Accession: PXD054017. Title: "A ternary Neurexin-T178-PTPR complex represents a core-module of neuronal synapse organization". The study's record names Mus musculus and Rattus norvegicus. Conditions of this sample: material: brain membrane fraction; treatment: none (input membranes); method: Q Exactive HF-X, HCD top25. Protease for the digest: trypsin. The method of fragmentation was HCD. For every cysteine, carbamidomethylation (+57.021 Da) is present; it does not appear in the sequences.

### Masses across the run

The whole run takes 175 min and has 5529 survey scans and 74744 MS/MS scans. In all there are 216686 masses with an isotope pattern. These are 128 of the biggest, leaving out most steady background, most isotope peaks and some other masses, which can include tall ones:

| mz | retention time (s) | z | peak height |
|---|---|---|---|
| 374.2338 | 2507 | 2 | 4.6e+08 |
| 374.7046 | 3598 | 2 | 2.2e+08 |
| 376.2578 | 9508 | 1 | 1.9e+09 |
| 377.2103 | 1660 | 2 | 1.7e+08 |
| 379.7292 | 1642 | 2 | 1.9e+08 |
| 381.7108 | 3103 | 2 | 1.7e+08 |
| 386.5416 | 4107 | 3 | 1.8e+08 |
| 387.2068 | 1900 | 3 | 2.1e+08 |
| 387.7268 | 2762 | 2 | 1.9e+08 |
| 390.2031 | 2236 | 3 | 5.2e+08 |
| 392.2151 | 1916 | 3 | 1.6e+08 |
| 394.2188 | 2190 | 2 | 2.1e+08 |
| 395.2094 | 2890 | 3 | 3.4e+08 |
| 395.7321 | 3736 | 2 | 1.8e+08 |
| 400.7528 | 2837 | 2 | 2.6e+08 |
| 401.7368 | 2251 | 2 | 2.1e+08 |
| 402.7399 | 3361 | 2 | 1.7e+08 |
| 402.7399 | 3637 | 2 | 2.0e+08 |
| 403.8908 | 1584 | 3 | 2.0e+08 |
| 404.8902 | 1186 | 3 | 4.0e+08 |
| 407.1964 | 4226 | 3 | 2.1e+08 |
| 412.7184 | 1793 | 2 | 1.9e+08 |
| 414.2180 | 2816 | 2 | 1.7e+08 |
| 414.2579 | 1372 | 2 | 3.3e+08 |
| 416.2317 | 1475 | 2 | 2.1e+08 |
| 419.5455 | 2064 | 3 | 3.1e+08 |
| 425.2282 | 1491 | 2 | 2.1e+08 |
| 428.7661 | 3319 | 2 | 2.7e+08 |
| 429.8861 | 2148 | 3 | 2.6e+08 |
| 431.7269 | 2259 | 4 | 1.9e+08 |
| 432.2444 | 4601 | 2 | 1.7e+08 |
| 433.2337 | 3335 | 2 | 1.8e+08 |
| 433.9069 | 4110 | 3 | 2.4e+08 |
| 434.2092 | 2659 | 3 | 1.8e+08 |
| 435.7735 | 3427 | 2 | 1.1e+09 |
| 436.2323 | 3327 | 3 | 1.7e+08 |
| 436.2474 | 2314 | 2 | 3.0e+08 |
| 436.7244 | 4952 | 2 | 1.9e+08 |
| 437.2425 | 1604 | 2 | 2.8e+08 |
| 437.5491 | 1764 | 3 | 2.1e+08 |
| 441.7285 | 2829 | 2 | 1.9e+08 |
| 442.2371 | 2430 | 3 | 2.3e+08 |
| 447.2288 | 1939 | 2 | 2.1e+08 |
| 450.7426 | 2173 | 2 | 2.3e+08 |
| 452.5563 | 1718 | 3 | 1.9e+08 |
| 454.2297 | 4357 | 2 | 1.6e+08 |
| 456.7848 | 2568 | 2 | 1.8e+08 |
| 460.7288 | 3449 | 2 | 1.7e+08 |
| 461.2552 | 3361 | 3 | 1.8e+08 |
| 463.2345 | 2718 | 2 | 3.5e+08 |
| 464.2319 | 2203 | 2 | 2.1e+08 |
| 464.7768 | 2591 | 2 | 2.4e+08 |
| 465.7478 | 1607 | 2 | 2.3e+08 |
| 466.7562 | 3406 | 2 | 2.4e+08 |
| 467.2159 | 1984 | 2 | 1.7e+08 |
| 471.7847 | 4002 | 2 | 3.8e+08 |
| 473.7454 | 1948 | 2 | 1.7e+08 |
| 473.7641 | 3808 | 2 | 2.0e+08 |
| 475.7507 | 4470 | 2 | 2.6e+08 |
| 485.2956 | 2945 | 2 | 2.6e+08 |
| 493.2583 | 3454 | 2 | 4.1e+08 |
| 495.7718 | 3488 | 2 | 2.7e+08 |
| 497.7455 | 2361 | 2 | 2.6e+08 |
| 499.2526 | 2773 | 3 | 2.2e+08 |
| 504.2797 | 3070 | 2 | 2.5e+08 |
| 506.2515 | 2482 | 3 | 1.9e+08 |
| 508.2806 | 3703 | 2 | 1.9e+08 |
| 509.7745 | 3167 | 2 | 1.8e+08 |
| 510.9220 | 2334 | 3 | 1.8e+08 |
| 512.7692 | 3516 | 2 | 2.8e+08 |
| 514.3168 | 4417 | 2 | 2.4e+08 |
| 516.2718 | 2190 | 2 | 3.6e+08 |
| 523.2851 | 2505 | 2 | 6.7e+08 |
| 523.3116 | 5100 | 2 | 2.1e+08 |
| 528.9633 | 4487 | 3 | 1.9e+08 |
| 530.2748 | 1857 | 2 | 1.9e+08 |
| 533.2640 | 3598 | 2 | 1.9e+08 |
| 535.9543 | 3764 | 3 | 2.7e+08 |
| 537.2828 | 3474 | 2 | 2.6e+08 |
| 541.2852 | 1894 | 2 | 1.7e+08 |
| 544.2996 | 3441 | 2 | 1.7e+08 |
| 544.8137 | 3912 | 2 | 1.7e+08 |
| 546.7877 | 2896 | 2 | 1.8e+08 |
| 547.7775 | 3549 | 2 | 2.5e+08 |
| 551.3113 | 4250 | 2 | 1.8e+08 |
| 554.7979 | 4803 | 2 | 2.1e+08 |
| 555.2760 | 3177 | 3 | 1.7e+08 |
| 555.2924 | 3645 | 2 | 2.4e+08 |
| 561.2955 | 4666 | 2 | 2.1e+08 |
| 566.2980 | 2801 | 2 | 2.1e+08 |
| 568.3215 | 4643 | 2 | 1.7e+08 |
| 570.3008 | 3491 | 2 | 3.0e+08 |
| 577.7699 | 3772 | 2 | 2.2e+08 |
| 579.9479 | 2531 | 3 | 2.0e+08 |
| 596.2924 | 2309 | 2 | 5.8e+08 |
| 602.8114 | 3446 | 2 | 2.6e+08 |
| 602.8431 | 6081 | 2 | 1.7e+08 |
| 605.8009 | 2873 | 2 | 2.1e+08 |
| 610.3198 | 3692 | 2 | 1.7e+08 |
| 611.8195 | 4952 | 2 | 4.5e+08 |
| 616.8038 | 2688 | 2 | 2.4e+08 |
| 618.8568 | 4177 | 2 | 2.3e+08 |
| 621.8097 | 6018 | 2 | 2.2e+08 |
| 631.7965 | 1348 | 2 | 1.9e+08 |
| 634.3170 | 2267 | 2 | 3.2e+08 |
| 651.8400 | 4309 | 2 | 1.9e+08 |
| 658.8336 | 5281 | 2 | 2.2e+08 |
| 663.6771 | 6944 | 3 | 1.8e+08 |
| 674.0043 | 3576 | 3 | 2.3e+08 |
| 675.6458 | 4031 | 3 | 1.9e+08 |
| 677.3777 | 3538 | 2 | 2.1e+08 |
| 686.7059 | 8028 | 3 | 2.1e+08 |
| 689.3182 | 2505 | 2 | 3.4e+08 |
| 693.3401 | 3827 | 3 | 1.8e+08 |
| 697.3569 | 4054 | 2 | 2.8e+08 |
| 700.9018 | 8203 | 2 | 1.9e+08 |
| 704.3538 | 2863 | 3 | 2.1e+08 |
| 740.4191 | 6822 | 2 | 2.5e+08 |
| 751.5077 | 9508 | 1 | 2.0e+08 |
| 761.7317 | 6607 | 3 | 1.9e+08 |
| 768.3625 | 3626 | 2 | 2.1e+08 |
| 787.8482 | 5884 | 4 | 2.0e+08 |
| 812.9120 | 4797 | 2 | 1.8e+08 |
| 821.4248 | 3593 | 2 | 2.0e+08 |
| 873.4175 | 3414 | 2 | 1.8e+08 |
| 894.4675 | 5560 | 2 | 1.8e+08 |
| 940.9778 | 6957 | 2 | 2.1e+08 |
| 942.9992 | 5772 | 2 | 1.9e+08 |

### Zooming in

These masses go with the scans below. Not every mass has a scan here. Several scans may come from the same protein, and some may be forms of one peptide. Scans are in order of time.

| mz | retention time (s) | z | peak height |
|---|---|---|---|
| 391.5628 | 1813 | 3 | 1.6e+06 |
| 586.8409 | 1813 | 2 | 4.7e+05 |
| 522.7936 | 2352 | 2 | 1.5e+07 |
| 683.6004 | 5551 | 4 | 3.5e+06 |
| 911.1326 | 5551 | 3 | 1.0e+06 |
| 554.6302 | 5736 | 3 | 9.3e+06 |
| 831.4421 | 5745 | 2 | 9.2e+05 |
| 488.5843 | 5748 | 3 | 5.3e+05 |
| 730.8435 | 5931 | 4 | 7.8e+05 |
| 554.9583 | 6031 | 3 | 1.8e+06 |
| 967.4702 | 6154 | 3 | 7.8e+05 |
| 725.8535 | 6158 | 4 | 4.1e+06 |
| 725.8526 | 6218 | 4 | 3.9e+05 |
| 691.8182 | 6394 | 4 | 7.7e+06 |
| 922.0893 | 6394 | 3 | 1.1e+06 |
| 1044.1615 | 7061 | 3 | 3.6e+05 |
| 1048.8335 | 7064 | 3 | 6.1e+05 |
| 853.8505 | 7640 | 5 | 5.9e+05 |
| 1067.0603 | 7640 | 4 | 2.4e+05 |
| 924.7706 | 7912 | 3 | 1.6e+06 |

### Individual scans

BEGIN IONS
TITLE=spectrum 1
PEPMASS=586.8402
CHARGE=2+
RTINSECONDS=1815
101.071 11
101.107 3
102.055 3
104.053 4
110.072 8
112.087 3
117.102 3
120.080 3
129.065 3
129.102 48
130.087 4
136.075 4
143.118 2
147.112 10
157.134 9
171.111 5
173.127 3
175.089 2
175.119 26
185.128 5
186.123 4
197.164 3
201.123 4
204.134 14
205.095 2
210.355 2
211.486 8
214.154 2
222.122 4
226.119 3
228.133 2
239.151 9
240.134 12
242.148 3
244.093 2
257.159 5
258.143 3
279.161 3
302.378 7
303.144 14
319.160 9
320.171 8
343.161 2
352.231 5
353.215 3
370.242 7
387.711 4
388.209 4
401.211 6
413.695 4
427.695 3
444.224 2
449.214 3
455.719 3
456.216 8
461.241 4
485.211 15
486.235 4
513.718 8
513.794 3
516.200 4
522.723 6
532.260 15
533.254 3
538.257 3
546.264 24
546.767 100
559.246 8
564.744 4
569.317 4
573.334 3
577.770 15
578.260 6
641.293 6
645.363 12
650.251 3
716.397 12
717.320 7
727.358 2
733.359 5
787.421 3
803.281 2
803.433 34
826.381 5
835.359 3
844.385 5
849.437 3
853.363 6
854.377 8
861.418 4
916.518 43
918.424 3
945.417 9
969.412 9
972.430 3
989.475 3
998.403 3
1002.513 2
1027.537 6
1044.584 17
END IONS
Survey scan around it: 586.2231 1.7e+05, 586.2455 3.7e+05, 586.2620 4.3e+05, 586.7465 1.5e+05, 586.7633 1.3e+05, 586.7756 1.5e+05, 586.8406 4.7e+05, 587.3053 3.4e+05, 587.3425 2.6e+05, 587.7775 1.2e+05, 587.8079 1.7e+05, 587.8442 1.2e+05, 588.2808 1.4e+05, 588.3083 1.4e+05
Fragment annotation:
  101.071 Imm-Q
  101.107 a1
  112.087 Imm-R-NH3
  175.119 y1
  239.151 b2-H2O
  240.134 b2-NH3
  257.159 b2
  352.231 b3-H2O
  353.215 b3-NH3
  370.242 b3
  444.224 y4-NH3
  461.241 y4
  513.794 y10-H2O++
  645.363 y6
  716.397 y7
  803.433 y8
  916.518 y9
  1027.537 y10-NH3
  1044.584 y10
Assignment: KQISAIATQGR
Match confidence: 99%
Protein: Contactin-associated protein-like 2 (Cntnap2, Q9CPW0)

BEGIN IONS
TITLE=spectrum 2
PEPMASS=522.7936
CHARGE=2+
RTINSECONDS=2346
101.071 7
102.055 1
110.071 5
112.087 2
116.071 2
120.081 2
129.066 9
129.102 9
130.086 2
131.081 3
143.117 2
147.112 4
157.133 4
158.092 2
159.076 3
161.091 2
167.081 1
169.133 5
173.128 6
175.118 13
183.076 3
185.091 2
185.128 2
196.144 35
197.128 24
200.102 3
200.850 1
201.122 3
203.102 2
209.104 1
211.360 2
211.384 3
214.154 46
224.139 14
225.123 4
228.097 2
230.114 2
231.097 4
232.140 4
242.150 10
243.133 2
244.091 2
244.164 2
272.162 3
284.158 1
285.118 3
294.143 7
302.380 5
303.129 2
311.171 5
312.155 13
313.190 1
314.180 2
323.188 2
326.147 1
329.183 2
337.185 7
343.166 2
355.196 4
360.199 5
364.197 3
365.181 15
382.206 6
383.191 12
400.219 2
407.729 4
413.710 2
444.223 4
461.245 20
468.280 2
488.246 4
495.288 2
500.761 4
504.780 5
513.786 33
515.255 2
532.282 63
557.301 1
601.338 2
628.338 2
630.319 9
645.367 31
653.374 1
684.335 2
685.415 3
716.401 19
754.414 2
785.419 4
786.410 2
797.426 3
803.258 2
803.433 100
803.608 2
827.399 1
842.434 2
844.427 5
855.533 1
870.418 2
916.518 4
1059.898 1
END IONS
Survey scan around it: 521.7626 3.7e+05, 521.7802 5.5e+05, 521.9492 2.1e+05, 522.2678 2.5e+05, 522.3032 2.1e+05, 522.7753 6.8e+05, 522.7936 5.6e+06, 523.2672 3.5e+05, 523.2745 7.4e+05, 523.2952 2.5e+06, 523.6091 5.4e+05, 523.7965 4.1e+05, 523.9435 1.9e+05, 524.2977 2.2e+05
Compared with scan 1, this peptide measures about 128.09 Da lighter. The peaks in common include scan 1's y1, y4, y6, y7, y8 and y9. Shifted by that mass: scan 1's b3 to 242.150 (b2 here).
Fragment annotation:
  101.071 a1
  112.087 Imm-R-NH3
  131.081 int(SA-CO)
  157.133 int(AI-CO)
  158.092 y1-NH3
  159.076 int(SA)
  173.128 int(IS-CO)
  175.118 y1
  185.128 int(AI)
  201.122 int(IS)
  214.154 a2
  224.139 b2-H2O
  225.123 b2-NH3
  230.114 int(TQ)
  232.140 y2
  242.150 b2
  272.162 int(ISA)
  311.171 b3-H2O
  312.155 b3-NH3
  314.180 y6-H2O++
  323.188 y6++
  329.183 b3
  360.199 y3
  382.206 b4-H2O
  383.191 b4-NH3
  400.219 b4
  444.223 y4-NH3
  461.245 y4
  495.288 b5-H2O
  513.786 parent-H2O++
  515.255 y5-NH3
  532.282 y5
  628.338 y6-NH3
  645.367 y6
  716.401 y7
  785.419 y8-H2O
  786.410 y8-NH3
  803.433 y8
  916.518 y9
Assignment: QISAIATQGR
Match confidence: 99%
Protein: Contactin-associated protein-like 2 (Cntnap2, Q9CPW0)

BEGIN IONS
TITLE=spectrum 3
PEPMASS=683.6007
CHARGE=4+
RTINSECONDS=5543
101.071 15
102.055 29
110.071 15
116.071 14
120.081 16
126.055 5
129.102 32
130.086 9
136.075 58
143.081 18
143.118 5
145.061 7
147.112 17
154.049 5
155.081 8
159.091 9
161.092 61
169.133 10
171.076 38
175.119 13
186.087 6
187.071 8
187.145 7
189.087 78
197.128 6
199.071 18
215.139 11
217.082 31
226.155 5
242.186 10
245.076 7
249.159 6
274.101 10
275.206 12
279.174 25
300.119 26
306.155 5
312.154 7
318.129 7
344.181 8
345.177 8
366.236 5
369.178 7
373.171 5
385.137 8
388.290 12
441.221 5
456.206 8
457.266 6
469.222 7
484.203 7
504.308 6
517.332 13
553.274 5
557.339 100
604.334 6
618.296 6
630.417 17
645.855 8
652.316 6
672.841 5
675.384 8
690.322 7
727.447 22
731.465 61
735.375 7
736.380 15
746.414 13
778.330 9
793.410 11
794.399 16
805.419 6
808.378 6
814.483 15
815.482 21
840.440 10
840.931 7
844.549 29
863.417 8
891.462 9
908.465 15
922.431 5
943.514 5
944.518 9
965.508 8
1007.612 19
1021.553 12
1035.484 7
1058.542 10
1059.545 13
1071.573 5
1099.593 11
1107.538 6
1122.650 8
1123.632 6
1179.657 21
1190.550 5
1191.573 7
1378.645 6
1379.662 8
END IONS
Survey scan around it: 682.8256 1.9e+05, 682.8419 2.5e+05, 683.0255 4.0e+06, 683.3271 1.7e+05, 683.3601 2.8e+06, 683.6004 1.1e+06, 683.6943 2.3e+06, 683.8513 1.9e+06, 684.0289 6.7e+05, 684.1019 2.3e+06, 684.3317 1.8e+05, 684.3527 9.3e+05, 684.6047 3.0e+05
Fragment annotation:
  101.071 Imm-Q
  102.055 Imm-E
  110.071 Imm-H
  129.102 y1-H2O
  130.086 y1-NH3
  136.075 Imm-Y
  147.112 y1
  161.092 a2
  171.076 b2-H2O
  186.087 int(GQ)
  187.071 int(EG)
  187.145 int(IT-CO)
  189.087 b2
  197.128 int(IT-H2O)
  199.071 int(SE-H2O)
  215.139 int(IT)
  217.082 int(SE)
  242.186 int(LK)
  274.101 int(SEG)
  275.206 y2
  300.119 b3-H2O
  318.129 b3
  344.181 int(TLE)
  366.236 y6++
  373.171 int(SEGV)
  388.290 y3
  457.266 int(ITLE)
  504.308 y8++
  517.332 y4
  630.417 y5
  645.855 y11-NH3++
  731.465 y6
  805.419 y22+++
  844.549 y7
  908.465 y16++
  1007.612 y8
  1021.553 y18++
  1099.593 y20++
  1122.650 y9
  1179.657 y10
Assignment: TSESEGVLLHGEGQQGDYITLELKK
Match confidence: 99%
Protein: Contactin-associated protein-like 2 (Cntnap2, Q9CPW0)
Further peaks fit a co-eluting peptide: APHYPGIGPVDESGIPTAIR [z=3] - y1 175.119, b3 306.155, b4 469.222, y5 557.339, y7 727.447, b7 736.380, y8 814.483, y9 943.514, y10 1058.542

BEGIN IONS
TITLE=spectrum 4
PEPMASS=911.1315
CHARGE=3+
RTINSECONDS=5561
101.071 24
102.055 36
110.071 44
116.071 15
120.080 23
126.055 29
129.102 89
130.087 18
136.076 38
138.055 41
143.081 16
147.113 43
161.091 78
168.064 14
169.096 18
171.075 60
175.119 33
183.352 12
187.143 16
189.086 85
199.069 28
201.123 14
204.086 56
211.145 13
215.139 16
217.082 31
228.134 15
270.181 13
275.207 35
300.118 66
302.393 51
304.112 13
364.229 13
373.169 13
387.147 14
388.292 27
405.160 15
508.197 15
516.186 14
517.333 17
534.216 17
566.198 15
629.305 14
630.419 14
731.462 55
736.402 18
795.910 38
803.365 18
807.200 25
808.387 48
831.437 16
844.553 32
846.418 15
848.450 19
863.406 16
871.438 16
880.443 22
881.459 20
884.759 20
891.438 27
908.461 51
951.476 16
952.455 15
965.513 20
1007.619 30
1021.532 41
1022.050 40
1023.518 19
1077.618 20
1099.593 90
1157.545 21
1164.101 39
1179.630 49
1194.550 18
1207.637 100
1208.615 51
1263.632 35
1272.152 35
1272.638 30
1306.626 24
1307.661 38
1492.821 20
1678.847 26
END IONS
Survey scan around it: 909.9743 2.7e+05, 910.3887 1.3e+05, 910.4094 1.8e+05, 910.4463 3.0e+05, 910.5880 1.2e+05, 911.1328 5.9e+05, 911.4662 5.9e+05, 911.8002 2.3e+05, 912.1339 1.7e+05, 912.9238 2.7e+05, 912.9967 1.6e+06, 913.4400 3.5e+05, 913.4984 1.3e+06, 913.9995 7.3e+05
Same neutral mass as scan 3, in a different charge state and at about the same time. Shared peaks include scan 3's y4, y5, y6, y7, y8, y16++, y18++ and y20++.
Fragment annotation:
  101.071 Imm-Q
  102.055 Imm-E
  110.071 Imm-H
  129.102 y1-H2O
  130.087 y1-NH3
  136.076 Imm-Y
  147.113 y1
  161.091 a2
  171.075 b2-H2O
  187.143 int(IT-CO)
  189.086 b2
  199.069 int(SE-H2O)
  215.139 int(IT)
  217.082 int(SE)
  270.181 int(GVL)
  275.207 y2
  300.118 b3-H2O
  304.112 int(SES)
  364.229 int(LLH)
  373.169 int(SEGV)
  387.147 b4-H2O
  388.292 y3
  405.160 b4
  516.186 b5-H2O
  517.333 y4
  534.216 b5
  630.419 y5
  731.462 y6
  803.365 b8
  831.437 y15-NH3++
  844.553 y7
  908.461 y16++
  1007.619 y8
  1021.532 y18++
  1022.050 y18++ isotope
  1099.593 y20++
  1164.101 y21++
  1179.630 y10
  1207.637 y22++
  1263.632 y23-NH3++
  1272.152 y23++
  1272.638 y23++ isotope
  1306.626 y24-H2O++
  1492.821 y13
  1678.847 y15
Assignment: TSESEGVLLHGEGQQGDYITLELKK
Match confidence: 99%
Protein: Contactin-associated protein-like 2 (Cntnap2, Q9CPW0)

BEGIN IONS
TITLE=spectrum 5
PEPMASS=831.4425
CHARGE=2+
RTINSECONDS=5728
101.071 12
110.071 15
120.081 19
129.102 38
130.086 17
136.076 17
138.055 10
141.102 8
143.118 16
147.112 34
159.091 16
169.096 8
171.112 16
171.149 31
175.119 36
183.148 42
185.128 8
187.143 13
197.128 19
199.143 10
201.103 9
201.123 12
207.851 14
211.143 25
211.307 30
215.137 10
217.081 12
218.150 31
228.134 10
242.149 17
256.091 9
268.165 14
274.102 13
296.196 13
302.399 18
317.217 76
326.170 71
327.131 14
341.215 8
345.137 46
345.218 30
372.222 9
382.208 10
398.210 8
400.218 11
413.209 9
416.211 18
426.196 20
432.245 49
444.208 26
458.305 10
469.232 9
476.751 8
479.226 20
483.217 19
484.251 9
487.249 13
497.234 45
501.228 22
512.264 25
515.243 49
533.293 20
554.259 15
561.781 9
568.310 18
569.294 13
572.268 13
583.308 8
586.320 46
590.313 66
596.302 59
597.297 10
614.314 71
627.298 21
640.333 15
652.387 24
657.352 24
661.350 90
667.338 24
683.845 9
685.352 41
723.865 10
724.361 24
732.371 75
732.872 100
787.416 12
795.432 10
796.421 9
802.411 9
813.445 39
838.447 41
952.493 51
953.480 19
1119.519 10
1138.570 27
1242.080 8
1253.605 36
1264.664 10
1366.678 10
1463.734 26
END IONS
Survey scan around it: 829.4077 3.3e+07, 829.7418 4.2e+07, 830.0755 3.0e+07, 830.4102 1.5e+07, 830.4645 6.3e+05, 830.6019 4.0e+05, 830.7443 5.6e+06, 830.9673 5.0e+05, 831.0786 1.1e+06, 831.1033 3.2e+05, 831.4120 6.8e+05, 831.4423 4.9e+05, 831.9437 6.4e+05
Fragment annotation:
  110.071 Imm-H
  159.091 Imm-W
  171.149 a2
  175.119 y1
  199.143 b2
  296.196 b3
  326.170 int(PLD)
  345.218 y3
  382.208 y7-H2O++
  458.305 y4
  476.751 y9++
  627.298 y11++
  652.387 y6
  683.845 y12++
  723.865 y13-NH3++
  732.371 y13++
  732.872 y13++ isotope
  838.447 y8
  952.493 y9
  953.480 y9 isotope
  1138.570 y10
  1253.605 y11
  1366.678 y12
  1463.734 y13
Assignment: VVPLDWNGEGHIGLR
Match confidence: 99%
Protein: a variant or close relative of Contactin-associated protein-like 2 (Cntnap2, Q9CPW0)

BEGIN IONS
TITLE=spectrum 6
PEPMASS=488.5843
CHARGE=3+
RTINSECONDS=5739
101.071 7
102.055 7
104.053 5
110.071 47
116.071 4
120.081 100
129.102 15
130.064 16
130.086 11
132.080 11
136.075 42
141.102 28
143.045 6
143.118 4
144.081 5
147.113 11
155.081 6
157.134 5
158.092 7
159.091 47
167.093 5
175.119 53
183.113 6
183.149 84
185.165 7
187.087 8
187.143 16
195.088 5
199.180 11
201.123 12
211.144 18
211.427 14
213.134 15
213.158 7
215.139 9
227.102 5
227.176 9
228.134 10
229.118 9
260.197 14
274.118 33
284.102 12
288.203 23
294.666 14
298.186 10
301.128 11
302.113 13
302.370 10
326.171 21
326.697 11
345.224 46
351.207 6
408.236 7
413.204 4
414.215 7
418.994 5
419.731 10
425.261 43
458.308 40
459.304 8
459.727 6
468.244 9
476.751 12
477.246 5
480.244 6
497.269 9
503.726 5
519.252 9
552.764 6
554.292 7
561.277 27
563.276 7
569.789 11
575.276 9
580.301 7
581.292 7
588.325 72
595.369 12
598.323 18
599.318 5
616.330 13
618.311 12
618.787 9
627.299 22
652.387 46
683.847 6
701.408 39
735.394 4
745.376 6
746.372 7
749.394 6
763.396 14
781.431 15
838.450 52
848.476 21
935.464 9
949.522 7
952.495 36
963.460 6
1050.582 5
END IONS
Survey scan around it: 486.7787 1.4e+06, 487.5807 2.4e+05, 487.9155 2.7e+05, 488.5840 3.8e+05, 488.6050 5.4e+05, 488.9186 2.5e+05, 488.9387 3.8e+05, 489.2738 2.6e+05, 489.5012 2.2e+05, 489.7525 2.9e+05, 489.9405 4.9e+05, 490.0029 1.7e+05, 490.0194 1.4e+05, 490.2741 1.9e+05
Compared with scan 5, the neutral mass is about 198.14 Da lighter. Recurring here: scan 5's y3, y4, y6, y8, y9, y9++, y11++ and y12++.
Fragment annotation:
  102.055 Imm-E
  110.071 Imm-H
  158.092 y1-NH3
  159.091 Imm-W
  167.093 int(GH-CO)
  175.119 y1
  183.149 a2
  195.088 int(GH)
  201.123 int(LD-CO)
  211.144 b2
  229.118 int(LD)
  274.118 int(DW-CO)
  288.203 y2
  298.186 y5++
  301.128 int(WN)
  302.113 int(DW)
  326.171 b3
  326.697 y6++
  345.224 y3
  419.731 y8++
  458.308 y4
  459.304 y4 isotope
  476.751 y9++
  477.246 y9++ isotope
  503.726 b9++
  561.277 y10-NH3++
  569.789 y10++
  595.369 y5
  618.787 y11-NH3++
  627.299 y11++
  652.387 y6
  683.847 y12++
  781.431 y7
  838.450 y8
  935.464 y9-NH3
  952.495 y9
Assignment: PLDWNGEGHIGLR
Match confidence: 99%
Protein: Contactin-associated protein-like 2 (Cntnap2, Q9CPW0)

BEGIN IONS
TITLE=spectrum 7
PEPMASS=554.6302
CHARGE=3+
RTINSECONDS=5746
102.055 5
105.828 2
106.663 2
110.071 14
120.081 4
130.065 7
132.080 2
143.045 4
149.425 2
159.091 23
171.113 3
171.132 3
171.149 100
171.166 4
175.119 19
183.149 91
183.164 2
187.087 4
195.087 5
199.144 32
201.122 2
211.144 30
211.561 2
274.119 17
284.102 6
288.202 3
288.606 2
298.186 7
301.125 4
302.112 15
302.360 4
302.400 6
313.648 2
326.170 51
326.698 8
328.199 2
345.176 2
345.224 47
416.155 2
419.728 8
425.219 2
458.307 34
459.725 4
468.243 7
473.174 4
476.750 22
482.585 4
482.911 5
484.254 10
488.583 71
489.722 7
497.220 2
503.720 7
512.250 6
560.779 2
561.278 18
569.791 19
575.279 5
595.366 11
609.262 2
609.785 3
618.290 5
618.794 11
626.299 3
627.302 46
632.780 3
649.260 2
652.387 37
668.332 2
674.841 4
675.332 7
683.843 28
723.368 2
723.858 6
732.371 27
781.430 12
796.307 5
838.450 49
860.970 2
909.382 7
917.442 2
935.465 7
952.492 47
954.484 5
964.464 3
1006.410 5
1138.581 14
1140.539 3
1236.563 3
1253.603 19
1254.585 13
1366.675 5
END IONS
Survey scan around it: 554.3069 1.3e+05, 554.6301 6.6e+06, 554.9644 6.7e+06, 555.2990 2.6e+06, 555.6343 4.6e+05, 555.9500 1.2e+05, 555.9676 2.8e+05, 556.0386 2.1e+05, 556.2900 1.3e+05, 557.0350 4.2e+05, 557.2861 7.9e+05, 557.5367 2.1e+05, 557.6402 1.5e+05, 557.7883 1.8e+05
The same neutral mass as scan 5, at another charge and at about the same time. Recurring here: scan 5's y9, y9++, y10, y11, y11++, y12, y12++ and y13++.
Fragment annotation:
  102.055 Imm-E
  110.071 Imm-H
  159.091 Imm-W
  171.113 int(IG)
  171.149 a2
  175.119 y1
  183.149 int(PL-CO)
  195.087 int(GH)
  199.144 b2
  211.144 int(PL)
  274.119 int(DW-CO)
  288.202 y2
  298.186 y5++
  301.125 int(WN)
  302.112 int(DW)
  326.170 int(PLD)
  326.698 y6++
  328.199 y3-NH3
  345.224 y3
  416.155 int(DWN)
  419.728 y8++
  458.307 y4
  468.243 y9-NH3++
  473.174 int(DWNG)
  476.750 y9++
  488.583 y13+++
  512.250 int(PLDW)
  560.779 y10-H2O++
  561.278 y10-NH3++
  569.791 y10++
  595.366 y5
  618.794 y11-NH3++
  626.299 int(PLDWN)
  627.302 y11++
  652.387 y6
  674.841 y12-H2O++
  675.332 y12-NH3++
  683.843 y12++
  723.368 y13-H2O++
  723.858 y13-NH3++
  732.371 y13++
  781.430 y7
  838.450 y8
  935.465 y9-NH3
  952.492 y9
  1138.581 y10
  1236.563 y11-NH3
  1253.603 y11
  1366.675 y12
Assignment: VVPLDWNGEGHIGLR
Match confidence: 99%
Protein: a variant or close relative of Contactin-associated protein-like 2 (Cntnap2, Q9CPW0)

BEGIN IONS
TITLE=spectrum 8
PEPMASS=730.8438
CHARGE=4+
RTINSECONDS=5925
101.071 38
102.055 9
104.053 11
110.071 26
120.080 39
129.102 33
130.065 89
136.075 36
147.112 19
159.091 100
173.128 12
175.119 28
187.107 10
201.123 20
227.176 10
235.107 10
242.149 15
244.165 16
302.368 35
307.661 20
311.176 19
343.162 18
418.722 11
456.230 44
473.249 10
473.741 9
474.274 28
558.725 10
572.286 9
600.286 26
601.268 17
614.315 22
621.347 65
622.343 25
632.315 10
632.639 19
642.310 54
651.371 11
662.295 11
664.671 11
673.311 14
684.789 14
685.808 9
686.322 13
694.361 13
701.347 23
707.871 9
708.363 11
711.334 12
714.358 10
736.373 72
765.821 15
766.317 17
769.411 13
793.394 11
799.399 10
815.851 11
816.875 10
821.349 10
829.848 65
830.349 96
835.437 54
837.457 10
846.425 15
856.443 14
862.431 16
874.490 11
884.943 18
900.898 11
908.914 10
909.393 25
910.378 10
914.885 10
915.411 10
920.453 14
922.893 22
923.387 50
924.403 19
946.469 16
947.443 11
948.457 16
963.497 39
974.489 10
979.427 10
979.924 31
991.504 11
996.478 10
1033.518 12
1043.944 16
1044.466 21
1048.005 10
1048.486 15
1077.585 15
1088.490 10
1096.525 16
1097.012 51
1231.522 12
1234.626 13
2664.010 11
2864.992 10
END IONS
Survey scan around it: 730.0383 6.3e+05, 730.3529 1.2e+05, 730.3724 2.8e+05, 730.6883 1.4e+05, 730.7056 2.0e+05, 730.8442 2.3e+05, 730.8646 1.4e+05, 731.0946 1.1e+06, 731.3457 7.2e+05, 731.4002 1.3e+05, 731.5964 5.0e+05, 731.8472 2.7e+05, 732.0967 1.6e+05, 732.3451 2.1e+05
Fragment annotation:
  101.071 Imm-Q
  110.071 Imm-H
  120.080 Imm-F
  129.102 y1-H2O
  136.075 b3++
  147.112 y1
  159.091 Imm-W
  311.176 y5++
  343.162 int(QVD)
  456.230 b6
  473.249 y8-H2O++
  473.741 y8-NH3++
  474.274 y4
  614.315 a7
  621.347 y5
  622.343 y5 isotope
  642.310 b7
  711.334 b8-H2O
  736.373 y6
  765.821 b15++
  766.317 b15++ isotope
  821.349 b16-NH3++
  829.848 b16++
  830.349 b16++ isotope
  835.437 y7
  922.893 b17++
  946.469 y8-NH3
  963.497 y8
  979.427 b18++
  1096.525 y18++
Assignment: RGGAGGWSPSDSDHYQWLQVDFGNRK
Match confidence: 99%
Protein: Contactin-associated protein-like 2 (Cntnap2, Q9CPW0)

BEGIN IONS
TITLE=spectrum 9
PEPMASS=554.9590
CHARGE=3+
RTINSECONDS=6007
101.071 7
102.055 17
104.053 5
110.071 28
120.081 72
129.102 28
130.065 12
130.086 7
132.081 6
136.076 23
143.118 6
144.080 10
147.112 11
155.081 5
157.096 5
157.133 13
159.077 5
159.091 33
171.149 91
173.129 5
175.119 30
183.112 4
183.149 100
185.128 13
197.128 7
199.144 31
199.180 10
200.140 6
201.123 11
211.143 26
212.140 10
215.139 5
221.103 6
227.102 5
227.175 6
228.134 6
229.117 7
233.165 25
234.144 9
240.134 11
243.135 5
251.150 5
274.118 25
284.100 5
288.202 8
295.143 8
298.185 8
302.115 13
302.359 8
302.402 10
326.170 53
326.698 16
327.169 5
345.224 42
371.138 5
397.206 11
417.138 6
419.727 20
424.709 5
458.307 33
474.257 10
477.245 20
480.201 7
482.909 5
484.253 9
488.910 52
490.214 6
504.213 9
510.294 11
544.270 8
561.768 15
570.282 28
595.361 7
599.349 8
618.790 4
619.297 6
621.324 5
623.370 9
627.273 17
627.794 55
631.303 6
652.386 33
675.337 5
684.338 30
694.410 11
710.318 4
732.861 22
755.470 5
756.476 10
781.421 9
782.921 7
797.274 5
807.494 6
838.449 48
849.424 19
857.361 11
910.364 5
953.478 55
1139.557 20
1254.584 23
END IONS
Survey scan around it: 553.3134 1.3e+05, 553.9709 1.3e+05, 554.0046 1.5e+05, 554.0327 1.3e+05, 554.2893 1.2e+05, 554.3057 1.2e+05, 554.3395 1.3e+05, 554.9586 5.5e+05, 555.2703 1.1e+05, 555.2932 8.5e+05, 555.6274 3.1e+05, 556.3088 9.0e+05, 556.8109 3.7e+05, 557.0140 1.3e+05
Against scan 5, the neutral mass is about 0.98 Da heavier. The peaks in common include scan 5's b2, y1, y3, y4, y6 and y8. Shifted by that mass, divided by the ion's charge: that scan's y9 to 953.478, y9++ to 477.245, y10 to 1139.557, y11 to 1254.584, y11++ to 627.794.
Fragment annotation:
  102.055 Imm-E
  110.071 Imm-H
  159.091 Imm-W
  171.149 a2
  175.119 y1
  183.149 int(PL-CO)
  197.128 int(VP)
  199.144 b2
  201.123 int(LD-CO)
  211.143 int(PL)
  229.117 int(LD)
  251.150 int(HI)
  274.118 int(DW-CO)
  288.202 y2
  298.185 y5++
  302.115 int(DW)
  326.170 int(PLD)
  326.698 y6++
  327.169 int(PLD) isotope
  345.224 y3
  417.138 int(DWN(+0.98))
  419.727 y8++
  458.307 y4
  477.245 y9++
  488.910 y13+++
  561.768 y10-NH3++
  570.282 y10++
  595.361 y5
  618.790 y11-H2O++
  619.297 y11-H2O++ isotope
  627.273 int(PLDWN(+0.98))
  627.794 y11++
  652.386 y6
  675.337 y12-H2O++
  684.338 y12++
  732.861 y13++
  838.449 y8
  953.478 y9
  1139.557 y10
  1254.584 y11
Assignment: VVPLDWN(+0.98)GEGHIGLR
Match confidence: 99%
Protein: a variant or close relative of Contactin-associated protein-like 2 (Cntnap2, Q9CPW0)

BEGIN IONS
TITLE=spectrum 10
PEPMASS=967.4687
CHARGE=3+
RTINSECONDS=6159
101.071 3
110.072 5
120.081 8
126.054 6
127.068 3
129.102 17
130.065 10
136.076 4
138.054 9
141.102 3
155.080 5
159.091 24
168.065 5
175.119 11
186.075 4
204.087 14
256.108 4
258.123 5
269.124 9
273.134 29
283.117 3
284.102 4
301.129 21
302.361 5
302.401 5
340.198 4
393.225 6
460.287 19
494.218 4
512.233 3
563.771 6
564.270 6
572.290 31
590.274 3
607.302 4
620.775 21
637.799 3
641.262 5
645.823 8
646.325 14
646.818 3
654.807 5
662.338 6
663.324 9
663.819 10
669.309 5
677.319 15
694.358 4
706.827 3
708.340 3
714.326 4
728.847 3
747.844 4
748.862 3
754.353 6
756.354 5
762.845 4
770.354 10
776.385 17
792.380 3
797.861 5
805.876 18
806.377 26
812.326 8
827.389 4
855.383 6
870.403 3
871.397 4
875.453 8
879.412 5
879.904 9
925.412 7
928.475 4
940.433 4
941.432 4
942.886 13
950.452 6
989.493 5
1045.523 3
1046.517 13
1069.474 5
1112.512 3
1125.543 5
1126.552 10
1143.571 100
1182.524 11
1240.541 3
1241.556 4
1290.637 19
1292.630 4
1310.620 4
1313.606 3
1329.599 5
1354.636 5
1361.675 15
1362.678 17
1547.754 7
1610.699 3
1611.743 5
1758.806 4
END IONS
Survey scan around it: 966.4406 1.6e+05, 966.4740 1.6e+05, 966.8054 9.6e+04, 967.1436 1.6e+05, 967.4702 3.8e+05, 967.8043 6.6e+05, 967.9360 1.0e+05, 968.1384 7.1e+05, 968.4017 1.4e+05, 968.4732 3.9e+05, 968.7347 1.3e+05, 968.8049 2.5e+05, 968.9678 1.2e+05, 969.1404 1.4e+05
Fragment annotation:
  101.071 Imm-Q
  110.072 Imm-H
  120.081 Imm-F
  136.076 Imm-Y
  155.080 int(PG)
  159.091 Imm-W
  175.119 y1
  258.123 int(WA)
  269.124 int(PGN)
  273.134 a2
  283.117 b2-H2O
  284.102 b2-NH3
  301.129 b2
  460.287 y4
  572.290 y11++
  620.775 b10++
  641.262 int(PYHQD)
  645.823 y12++
  662.338 y6
  677.319 b11++
  770.354 b12++
  776.385 y7
  805.876 b13++
  806.377 b13++ isotope
  870.403 b14-H2O++
  875.453 y8
  879.412 b14++
  879.904 b14++ isotope
  989.493 y9
  1046.517 y10
  1069.474 b8
  1126.552 y11-NH3
  1143.571 y11
  1240.541 b10
  1241.556 b10 isotope
  1290.637 y12
  1354.636 b24-H2O++
  1361.675 y13
  1362.678 y13 isotope
  1547.754 y14
Assignment: NWKPYHQDGNIWAFPGNVNSDSVVR
Match confidence: 98%
Protein: a variant or close relative of Contactin-associated protein-like 2 (Cntnap2, Q9CPW0)

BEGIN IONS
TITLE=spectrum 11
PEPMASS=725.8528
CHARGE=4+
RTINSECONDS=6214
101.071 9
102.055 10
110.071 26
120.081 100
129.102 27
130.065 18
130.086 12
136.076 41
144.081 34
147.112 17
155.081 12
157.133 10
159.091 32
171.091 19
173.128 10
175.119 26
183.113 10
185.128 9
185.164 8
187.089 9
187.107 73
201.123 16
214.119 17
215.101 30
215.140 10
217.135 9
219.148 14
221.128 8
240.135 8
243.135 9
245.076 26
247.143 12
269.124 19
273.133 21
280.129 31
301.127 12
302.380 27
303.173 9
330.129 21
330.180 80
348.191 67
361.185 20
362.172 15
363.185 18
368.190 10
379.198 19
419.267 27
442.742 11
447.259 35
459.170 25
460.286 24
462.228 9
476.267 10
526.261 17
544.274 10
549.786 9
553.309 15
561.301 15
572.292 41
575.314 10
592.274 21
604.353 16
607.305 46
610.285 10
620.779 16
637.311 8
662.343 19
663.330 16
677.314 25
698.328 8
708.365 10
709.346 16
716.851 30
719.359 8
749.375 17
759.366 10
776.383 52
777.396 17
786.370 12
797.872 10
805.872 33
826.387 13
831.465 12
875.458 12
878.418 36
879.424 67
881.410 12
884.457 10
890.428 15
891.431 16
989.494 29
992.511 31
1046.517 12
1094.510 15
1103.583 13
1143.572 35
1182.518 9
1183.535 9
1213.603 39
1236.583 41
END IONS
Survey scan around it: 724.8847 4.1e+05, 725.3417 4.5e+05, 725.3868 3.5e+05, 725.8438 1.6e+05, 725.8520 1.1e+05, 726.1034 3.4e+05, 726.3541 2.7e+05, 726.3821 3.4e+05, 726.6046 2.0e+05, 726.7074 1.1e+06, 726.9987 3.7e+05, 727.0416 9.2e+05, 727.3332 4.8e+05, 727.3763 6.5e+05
Same neutral mass as scan 10, in a different charge state. Shared peaks include that scan's y4, y6, y7, y8, y9, y10, y11 and y11++.
Fragment annotation:
  101.071 Imm-Q
  110.071 Imm-H
  120.081 Imm-F
  136.076 Imm-Y
  159.091 Imm-W
  175.119 y1
  269.124 int(PGN)
  273.133 a2
  301.127 b2
  368.190 int(PGNV)
  460.286 y4
  526.261 b4
  572.292 y11++
  575.314 y5
  620.779 b10++
  637.311 y12-NH3++
  662.343 y6
  677.314 b11++
  759.366 y7-NH3
  776.383 y7
  777.396 y7 isotope
  805.872 b13++
  826.387 b6
  875.458 y8
  879.424 b14++
  989.494 y9
  1046.517 y10
  1143.572 y11
  1236.583 y22++
Assignment: NWKPYHQDGNIWAFPGNVNSDSVVR
Match confidence: 99%
Protein: a variant or close relative of Contactin-associated protein-like 2 (Cntnap2, Q9CPW0)

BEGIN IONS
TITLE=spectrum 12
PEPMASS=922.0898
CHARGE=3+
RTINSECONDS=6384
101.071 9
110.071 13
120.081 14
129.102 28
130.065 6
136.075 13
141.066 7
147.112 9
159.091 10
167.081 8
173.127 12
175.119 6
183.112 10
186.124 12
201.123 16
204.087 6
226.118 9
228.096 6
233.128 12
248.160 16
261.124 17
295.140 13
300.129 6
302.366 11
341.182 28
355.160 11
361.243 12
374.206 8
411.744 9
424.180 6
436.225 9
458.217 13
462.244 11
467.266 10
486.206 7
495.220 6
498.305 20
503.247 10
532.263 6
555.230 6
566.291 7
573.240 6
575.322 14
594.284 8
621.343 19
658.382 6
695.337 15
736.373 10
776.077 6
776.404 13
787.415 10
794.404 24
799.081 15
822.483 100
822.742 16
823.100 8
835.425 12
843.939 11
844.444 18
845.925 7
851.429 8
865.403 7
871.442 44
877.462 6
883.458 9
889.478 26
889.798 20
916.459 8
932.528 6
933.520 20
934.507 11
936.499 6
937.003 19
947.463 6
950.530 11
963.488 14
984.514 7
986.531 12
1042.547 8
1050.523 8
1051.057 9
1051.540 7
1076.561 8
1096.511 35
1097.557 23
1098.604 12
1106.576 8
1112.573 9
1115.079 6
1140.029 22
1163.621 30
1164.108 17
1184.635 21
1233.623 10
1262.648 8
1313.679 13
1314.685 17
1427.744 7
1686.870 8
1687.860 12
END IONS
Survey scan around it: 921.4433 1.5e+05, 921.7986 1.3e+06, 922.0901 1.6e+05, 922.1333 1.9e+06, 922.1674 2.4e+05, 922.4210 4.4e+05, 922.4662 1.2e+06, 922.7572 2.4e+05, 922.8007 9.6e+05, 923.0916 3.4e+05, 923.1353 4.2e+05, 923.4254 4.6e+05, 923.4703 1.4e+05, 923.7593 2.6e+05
Against scan 8, the neutral mass is about 156.10 Da lighter. Recurring here: that scan's y1, y5, y6, y7, y8 and y18++. Shifted by that mass: that scan's b6 to 300.129 (b5 here), b7 to 486.206 (b6 here).
Fragment annotation:
  101.071 Imm-Q
  110.071 Imm-H
  120.081 Imm-F
  129.102 y1-H2O
  136.075 Imm-Y
  147.112 y1
  159.091 Imm-W
  300.129 b5
  458.217 a6
  486.206 b6
  555.230 b7-H2O
  573.240 b7
  621.343 y5
  736.373 y6
  835.425 y7
  845.925 y13++
  963.488 y8
  1076.561 y9
  1096.511 y18++
  1140.029 y19++
  1262.648 y10
Assignment: GGAGGWSPSDSDHYQWLQVDFGNRK
Match confidence: 90%
Protein: Contactin-associated protein-like 2 (Cntnap2, Q9CPW0)

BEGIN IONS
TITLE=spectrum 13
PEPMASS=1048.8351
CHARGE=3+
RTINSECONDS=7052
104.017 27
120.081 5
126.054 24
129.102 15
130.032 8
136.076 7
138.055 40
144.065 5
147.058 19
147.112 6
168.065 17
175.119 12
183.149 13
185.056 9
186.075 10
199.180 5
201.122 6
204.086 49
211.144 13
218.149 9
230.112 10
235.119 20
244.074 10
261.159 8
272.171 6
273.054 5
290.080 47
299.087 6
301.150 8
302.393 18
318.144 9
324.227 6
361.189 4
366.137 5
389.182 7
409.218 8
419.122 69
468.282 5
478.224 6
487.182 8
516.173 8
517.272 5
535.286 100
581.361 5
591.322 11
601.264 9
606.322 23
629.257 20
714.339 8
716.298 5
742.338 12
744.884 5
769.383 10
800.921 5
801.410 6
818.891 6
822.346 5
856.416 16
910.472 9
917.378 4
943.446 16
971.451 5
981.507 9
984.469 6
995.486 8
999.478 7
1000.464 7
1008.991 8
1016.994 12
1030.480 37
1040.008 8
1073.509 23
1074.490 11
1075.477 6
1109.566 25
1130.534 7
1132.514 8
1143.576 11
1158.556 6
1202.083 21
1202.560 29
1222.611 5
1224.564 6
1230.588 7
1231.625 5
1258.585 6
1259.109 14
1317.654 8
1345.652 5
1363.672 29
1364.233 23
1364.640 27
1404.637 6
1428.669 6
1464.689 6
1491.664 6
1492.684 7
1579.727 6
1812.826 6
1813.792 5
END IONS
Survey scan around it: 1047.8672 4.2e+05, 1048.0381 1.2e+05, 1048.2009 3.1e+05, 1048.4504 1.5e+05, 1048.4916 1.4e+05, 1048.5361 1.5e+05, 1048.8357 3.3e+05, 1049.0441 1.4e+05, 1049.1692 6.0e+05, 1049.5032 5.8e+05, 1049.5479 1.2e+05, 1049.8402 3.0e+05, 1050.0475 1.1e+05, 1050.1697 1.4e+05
Fragment annotation: no ion series assigned
Assignment: no confident match

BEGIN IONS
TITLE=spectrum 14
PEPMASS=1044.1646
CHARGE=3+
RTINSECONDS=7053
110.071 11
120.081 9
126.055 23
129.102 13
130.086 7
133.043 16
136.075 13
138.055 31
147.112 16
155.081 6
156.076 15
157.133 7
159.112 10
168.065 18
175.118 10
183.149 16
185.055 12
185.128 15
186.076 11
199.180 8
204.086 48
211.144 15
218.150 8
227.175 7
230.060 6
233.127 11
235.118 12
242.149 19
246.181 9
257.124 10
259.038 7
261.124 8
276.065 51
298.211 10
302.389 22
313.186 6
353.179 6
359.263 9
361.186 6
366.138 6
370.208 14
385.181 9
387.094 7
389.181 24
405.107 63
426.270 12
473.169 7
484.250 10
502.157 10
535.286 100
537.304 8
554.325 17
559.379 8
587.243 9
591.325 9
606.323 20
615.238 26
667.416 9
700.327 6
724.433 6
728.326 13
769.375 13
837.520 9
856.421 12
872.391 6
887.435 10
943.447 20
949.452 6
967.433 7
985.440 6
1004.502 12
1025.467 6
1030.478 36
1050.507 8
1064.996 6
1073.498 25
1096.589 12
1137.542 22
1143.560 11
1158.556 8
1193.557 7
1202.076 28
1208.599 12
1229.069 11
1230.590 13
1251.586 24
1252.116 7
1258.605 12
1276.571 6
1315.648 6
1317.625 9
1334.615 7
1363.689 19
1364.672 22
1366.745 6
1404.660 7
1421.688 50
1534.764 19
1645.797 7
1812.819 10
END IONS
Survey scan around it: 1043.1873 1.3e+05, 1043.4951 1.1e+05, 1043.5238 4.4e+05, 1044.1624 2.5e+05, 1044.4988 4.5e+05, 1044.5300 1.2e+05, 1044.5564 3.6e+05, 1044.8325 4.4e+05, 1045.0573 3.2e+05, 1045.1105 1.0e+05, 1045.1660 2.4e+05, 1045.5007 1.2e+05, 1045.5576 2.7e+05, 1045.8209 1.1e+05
Fragment annotation:
  110.071 Imm-H
  120.081 Imm-F
  129.102 y1-H2O
  130.086 y1-NH3
  133.043 a1
  136.075 Imm-Y
  147.112 y1
  155.081 int(PG)
  183.149 int(PL-CO)
  199.180 int(LI-CO)
  211.144 int(PL)
  218.150 y2
  227.175 int(LI)
  235.118 int(PH)
  276.065 b2
  387.094 b3-H2O
  389.181 int(YAPG)
  405.107 b3
  502.157 b4
  535.286 y5
  587.243 a5
  606.323 y6
  615.238 b5
  700.327 a6
  728.326 b6
  769.375 y7
  856.421 y8
  872.391 b8
  943.447 y9
  1030.478 y10
  1064.996 y21-NH3++
  1073.498 y21++
  1143.560 y11
  1158.556 y23++
  1193.557 y24-NH3++
  1202.076 y24++
  1230.590 y12
  1258.605 y25++
  1317.625 y13
  1363.689 y27++
  1404.660 y14
  1812.819 y18
Assignment: CDEPLISGLPHVSFSSSSSLSSSYAPGYAK
Match confidence: 99%
Protein: Contactin-associated protein-like 2 (Cntnap2, Q9CPW0)
Further peaks fit a co-eluting peptide: AILQQLGLNSTCDDSILVK [z=2] - b2 185.128, y2 246.181, b3 298.211, y3 359.263, b4 426.270, b5 554.325, y5 559.379, b6 667.416, b7 724.433, b8 837.520, y8 949.452, y9 1050.507, y10 1137.542, y11 1251.586, y12 1364.672, y13 1421.688, y14 1534.764

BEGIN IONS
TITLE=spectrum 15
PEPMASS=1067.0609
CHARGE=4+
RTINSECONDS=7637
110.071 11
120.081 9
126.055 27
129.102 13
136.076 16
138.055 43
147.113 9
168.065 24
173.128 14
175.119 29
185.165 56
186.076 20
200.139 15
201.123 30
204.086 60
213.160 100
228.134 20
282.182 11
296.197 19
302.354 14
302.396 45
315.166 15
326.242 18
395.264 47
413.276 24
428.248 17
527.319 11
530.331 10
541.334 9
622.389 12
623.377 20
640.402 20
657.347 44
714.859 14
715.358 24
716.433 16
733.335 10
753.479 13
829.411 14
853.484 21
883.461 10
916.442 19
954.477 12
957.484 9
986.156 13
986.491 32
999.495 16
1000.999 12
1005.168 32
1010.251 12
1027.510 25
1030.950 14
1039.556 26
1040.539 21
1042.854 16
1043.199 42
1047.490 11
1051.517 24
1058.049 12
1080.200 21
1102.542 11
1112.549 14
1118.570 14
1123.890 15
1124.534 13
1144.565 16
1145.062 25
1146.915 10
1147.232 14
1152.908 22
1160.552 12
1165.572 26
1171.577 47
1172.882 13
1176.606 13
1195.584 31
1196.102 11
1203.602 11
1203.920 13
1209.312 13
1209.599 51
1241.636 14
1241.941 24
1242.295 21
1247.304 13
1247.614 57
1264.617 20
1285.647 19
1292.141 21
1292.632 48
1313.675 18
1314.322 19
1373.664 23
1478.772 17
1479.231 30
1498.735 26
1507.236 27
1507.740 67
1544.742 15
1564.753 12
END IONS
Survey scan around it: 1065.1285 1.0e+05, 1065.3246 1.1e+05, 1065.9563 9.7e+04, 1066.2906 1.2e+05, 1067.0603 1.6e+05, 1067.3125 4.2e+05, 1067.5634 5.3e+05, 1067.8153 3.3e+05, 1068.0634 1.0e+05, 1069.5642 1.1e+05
Fragment annotation:
  110.071 Imm-H
  136.076 Imm-Y
  175.119 y1
  185.165 a2
  213.160 b2
  315.166 int(SLN)
  326.242 b3
  395.264 b4-H2O
  413.276 b4
  428.248 int(LSLN)
  530.331 y4
  622.389 b6-H2O
  623.377 b6-NH3
  640.402 b6
  657.347 y10++
  714.859 y11++
  715.358 y11++ isotope
  716.433 y6
  753.479 b7
  853.484 y7
  957.484 y16++
  986.156 y26+++
  986.491 y26+++ isotope
  1000.999 y17++
  1005.168 y27+++
  1039.556 y8
  1042.854 y28+++
  1043.199 y28+++ isotope
  1051.517 y18++
  1144.565 y20++
  1145.062 y20++ isotope
  1171.577 y32+++
  1176.606 y9
  1247.304 y34+++
  1292.141 y23++
  1292.632 y23++ isotope
  1313.675 y10
  1373.664 y24++
  1478.772 y26++
  1498.735 y27-NH3++
  1507.236 y27++
  1507.740 y27++ isotope
Assignment: LVLSLNLGSNQLGPIYGHTSVTSGSLLDDHHWHSVLIER
Match confidence: 99%
Protein: Contactin-associated protein-like 2 (Cntnap2, Q9CPW0)

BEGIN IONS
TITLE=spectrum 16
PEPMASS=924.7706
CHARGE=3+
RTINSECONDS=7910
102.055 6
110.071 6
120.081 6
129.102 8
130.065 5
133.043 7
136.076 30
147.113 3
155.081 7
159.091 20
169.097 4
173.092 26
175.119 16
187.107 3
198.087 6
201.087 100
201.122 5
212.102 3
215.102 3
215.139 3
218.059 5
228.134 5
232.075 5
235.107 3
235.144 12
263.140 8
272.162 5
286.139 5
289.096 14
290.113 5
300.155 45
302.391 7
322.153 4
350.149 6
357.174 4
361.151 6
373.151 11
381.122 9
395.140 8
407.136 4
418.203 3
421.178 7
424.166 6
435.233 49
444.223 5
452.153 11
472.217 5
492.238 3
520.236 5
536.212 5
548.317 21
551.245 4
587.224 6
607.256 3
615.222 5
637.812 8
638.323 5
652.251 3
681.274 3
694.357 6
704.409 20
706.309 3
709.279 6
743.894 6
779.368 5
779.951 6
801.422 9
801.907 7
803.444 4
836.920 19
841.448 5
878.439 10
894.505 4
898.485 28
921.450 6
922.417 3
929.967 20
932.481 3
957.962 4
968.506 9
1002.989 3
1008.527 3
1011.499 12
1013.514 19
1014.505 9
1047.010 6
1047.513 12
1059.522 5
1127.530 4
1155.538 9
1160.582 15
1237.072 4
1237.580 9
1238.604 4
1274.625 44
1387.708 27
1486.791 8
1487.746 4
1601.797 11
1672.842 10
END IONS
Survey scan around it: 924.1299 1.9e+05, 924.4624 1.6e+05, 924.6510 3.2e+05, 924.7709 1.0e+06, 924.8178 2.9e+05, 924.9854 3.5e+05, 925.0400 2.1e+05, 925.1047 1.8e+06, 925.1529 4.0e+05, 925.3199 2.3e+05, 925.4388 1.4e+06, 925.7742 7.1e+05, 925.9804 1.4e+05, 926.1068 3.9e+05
Fragment annotation:
  102.055 Imm-E
  110.071 Imm-H
  120.081 Imm-F
  133.043 Imm-C(cam)
  136.076 Imm-Y
  159.091 Imm-W
  173.092 a2
  175.119 y1
  187.107 int(DV-CO)
  201.087 b2
  215.102 int(DV)
  218.059 int(GC)
  228.134 int(IN)
  232.075 int(CA)
  235.107 int(AY)
  235.144 int(VY-CO)
  263.140 int(VY)
  272.162 a3
  286.139 int(ADV)
  289.096 int(GCA)
  300.155 b3
  322.153 int(YW-CO)
  350.149 int(YW)
  373.151 int(WAD)
  381.122 int(YGC)
  395.140 int(CAY)
  418.203 y3-NH3
  435.233 y3
  452.153 int(YGCA)
  472.217 int(WADV)
  492.238 a5
  520.236 b5
  536.212 int(YWAD)
  548.317 y4
  637.812 y11++
  638.323 y11++ isotope
  694.357 y12++
  704.409 y6
  743.894 y13++
  836.920 y15++
  898.485 y8
  921.450 y16-NH3++
  929.967 y16++
  1002.989 y17-NH3++
  1011.499 y17++
  1013.514 y9
  1014.505 y9 isotope
  1047.010 y18++
  1047.513 y18++ isotope
  1155.538 y20++
  1160.582 y10
  1237.072 y21++
  1237.580 y21++ isotope
  1274.625 y11
  1387.708 y12
  1486.791 y13
  1601.797 y14
  1672.842 y15
Assignment: AEVYGCAYWADVINFDGHGVLPYR
Match confidence: 99%
Protein: Contactin-associated protein-like 2 (Cntnap2, Q9CPW0)

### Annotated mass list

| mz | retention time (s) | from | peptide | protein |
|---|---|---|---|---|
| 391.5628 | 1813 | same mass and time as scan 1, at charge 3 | KQISAIATQGR | Cntnap2 |
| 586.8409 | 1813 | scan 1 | KQISAIATQGR | Cntnap2 |
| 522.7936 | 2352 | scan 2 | QISAIATQGR | Cntnap2 |
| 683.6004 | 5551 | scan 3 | TSESEGVLLHGEGQQGDYITLELKK | Cntnap2 |
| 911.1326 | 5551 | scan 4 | TSESEGVLLHGEGQQGDYITLELKK | Cntnap2 |
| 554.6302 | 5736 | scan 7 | VVPLDWNGEGHIGLR | a variant or close relative of Cntnap2 |
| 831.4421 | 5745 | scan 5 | VVPLDWNGEGHIGLR | a variant or close relative of Cntnap2 |
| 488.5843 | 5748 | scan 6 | PLDWNGEGHIGLR | Cntnap2 |
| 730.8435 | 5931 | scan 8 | RGGAGGWSPSDSDHYQWLQVDFGNRK | Cntnap2 |
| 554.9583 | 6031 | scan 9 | VVPLDWN(+0.98)GEGHIGLR | a variant or close relative of Cntnap2 |
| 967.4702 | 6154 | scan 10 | NWKPYHQDGNIWAFPGNVNSDSVVR | a variant or close relative of Cntnap2 |
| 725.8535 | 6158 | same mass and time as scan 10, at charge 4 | NWKPYHQDGNIWAFPGNVNSDSVVR | a variant or close relative of Cntnap2 |
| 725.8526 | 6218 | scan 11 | NWKPYHQDGNIWAFPGNVNSDSVVR | a variant or close relative of Cntnap2 |
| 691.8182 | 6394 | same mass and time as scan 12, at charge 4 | GGAGGWSPSDSDHYQWLQVDFGNRK | Cntnap2 |
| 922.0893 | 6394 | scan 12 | GGAGGWSPSDSDHYQWLQVDFGNRK | Cntnap2 |
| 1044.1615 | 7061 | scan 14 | CDEPLISGLPHVSFSSSSSLSSSYAPGYAK | Cntnap2 |
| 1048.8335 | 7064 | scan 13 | no label | - |
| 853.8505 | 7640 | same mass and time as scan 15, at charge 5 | LVLSLNLGSNQLGPIYGHTSVTSGSLLDDHHWHSVLIER | Cntnap2 |
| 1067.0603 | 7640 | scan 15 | LVLSLNLGSNQLGPIYGHTSVTSGSLLDDHHWHSVLIER | Cntnap2 |
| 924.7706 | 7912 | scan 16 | AEVYGCAYWADVINFDGHGVLPYR | Cntnap2 |

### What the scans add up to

- Scans 1, 2, 3, 4, 5, 6, 7, 8, 9, 10, 11, 12, 14, 15 and 16: 11 peptides of Contactin-associated protein-like 2 (Cntnap2, Q9CPW0) or of its close relatives.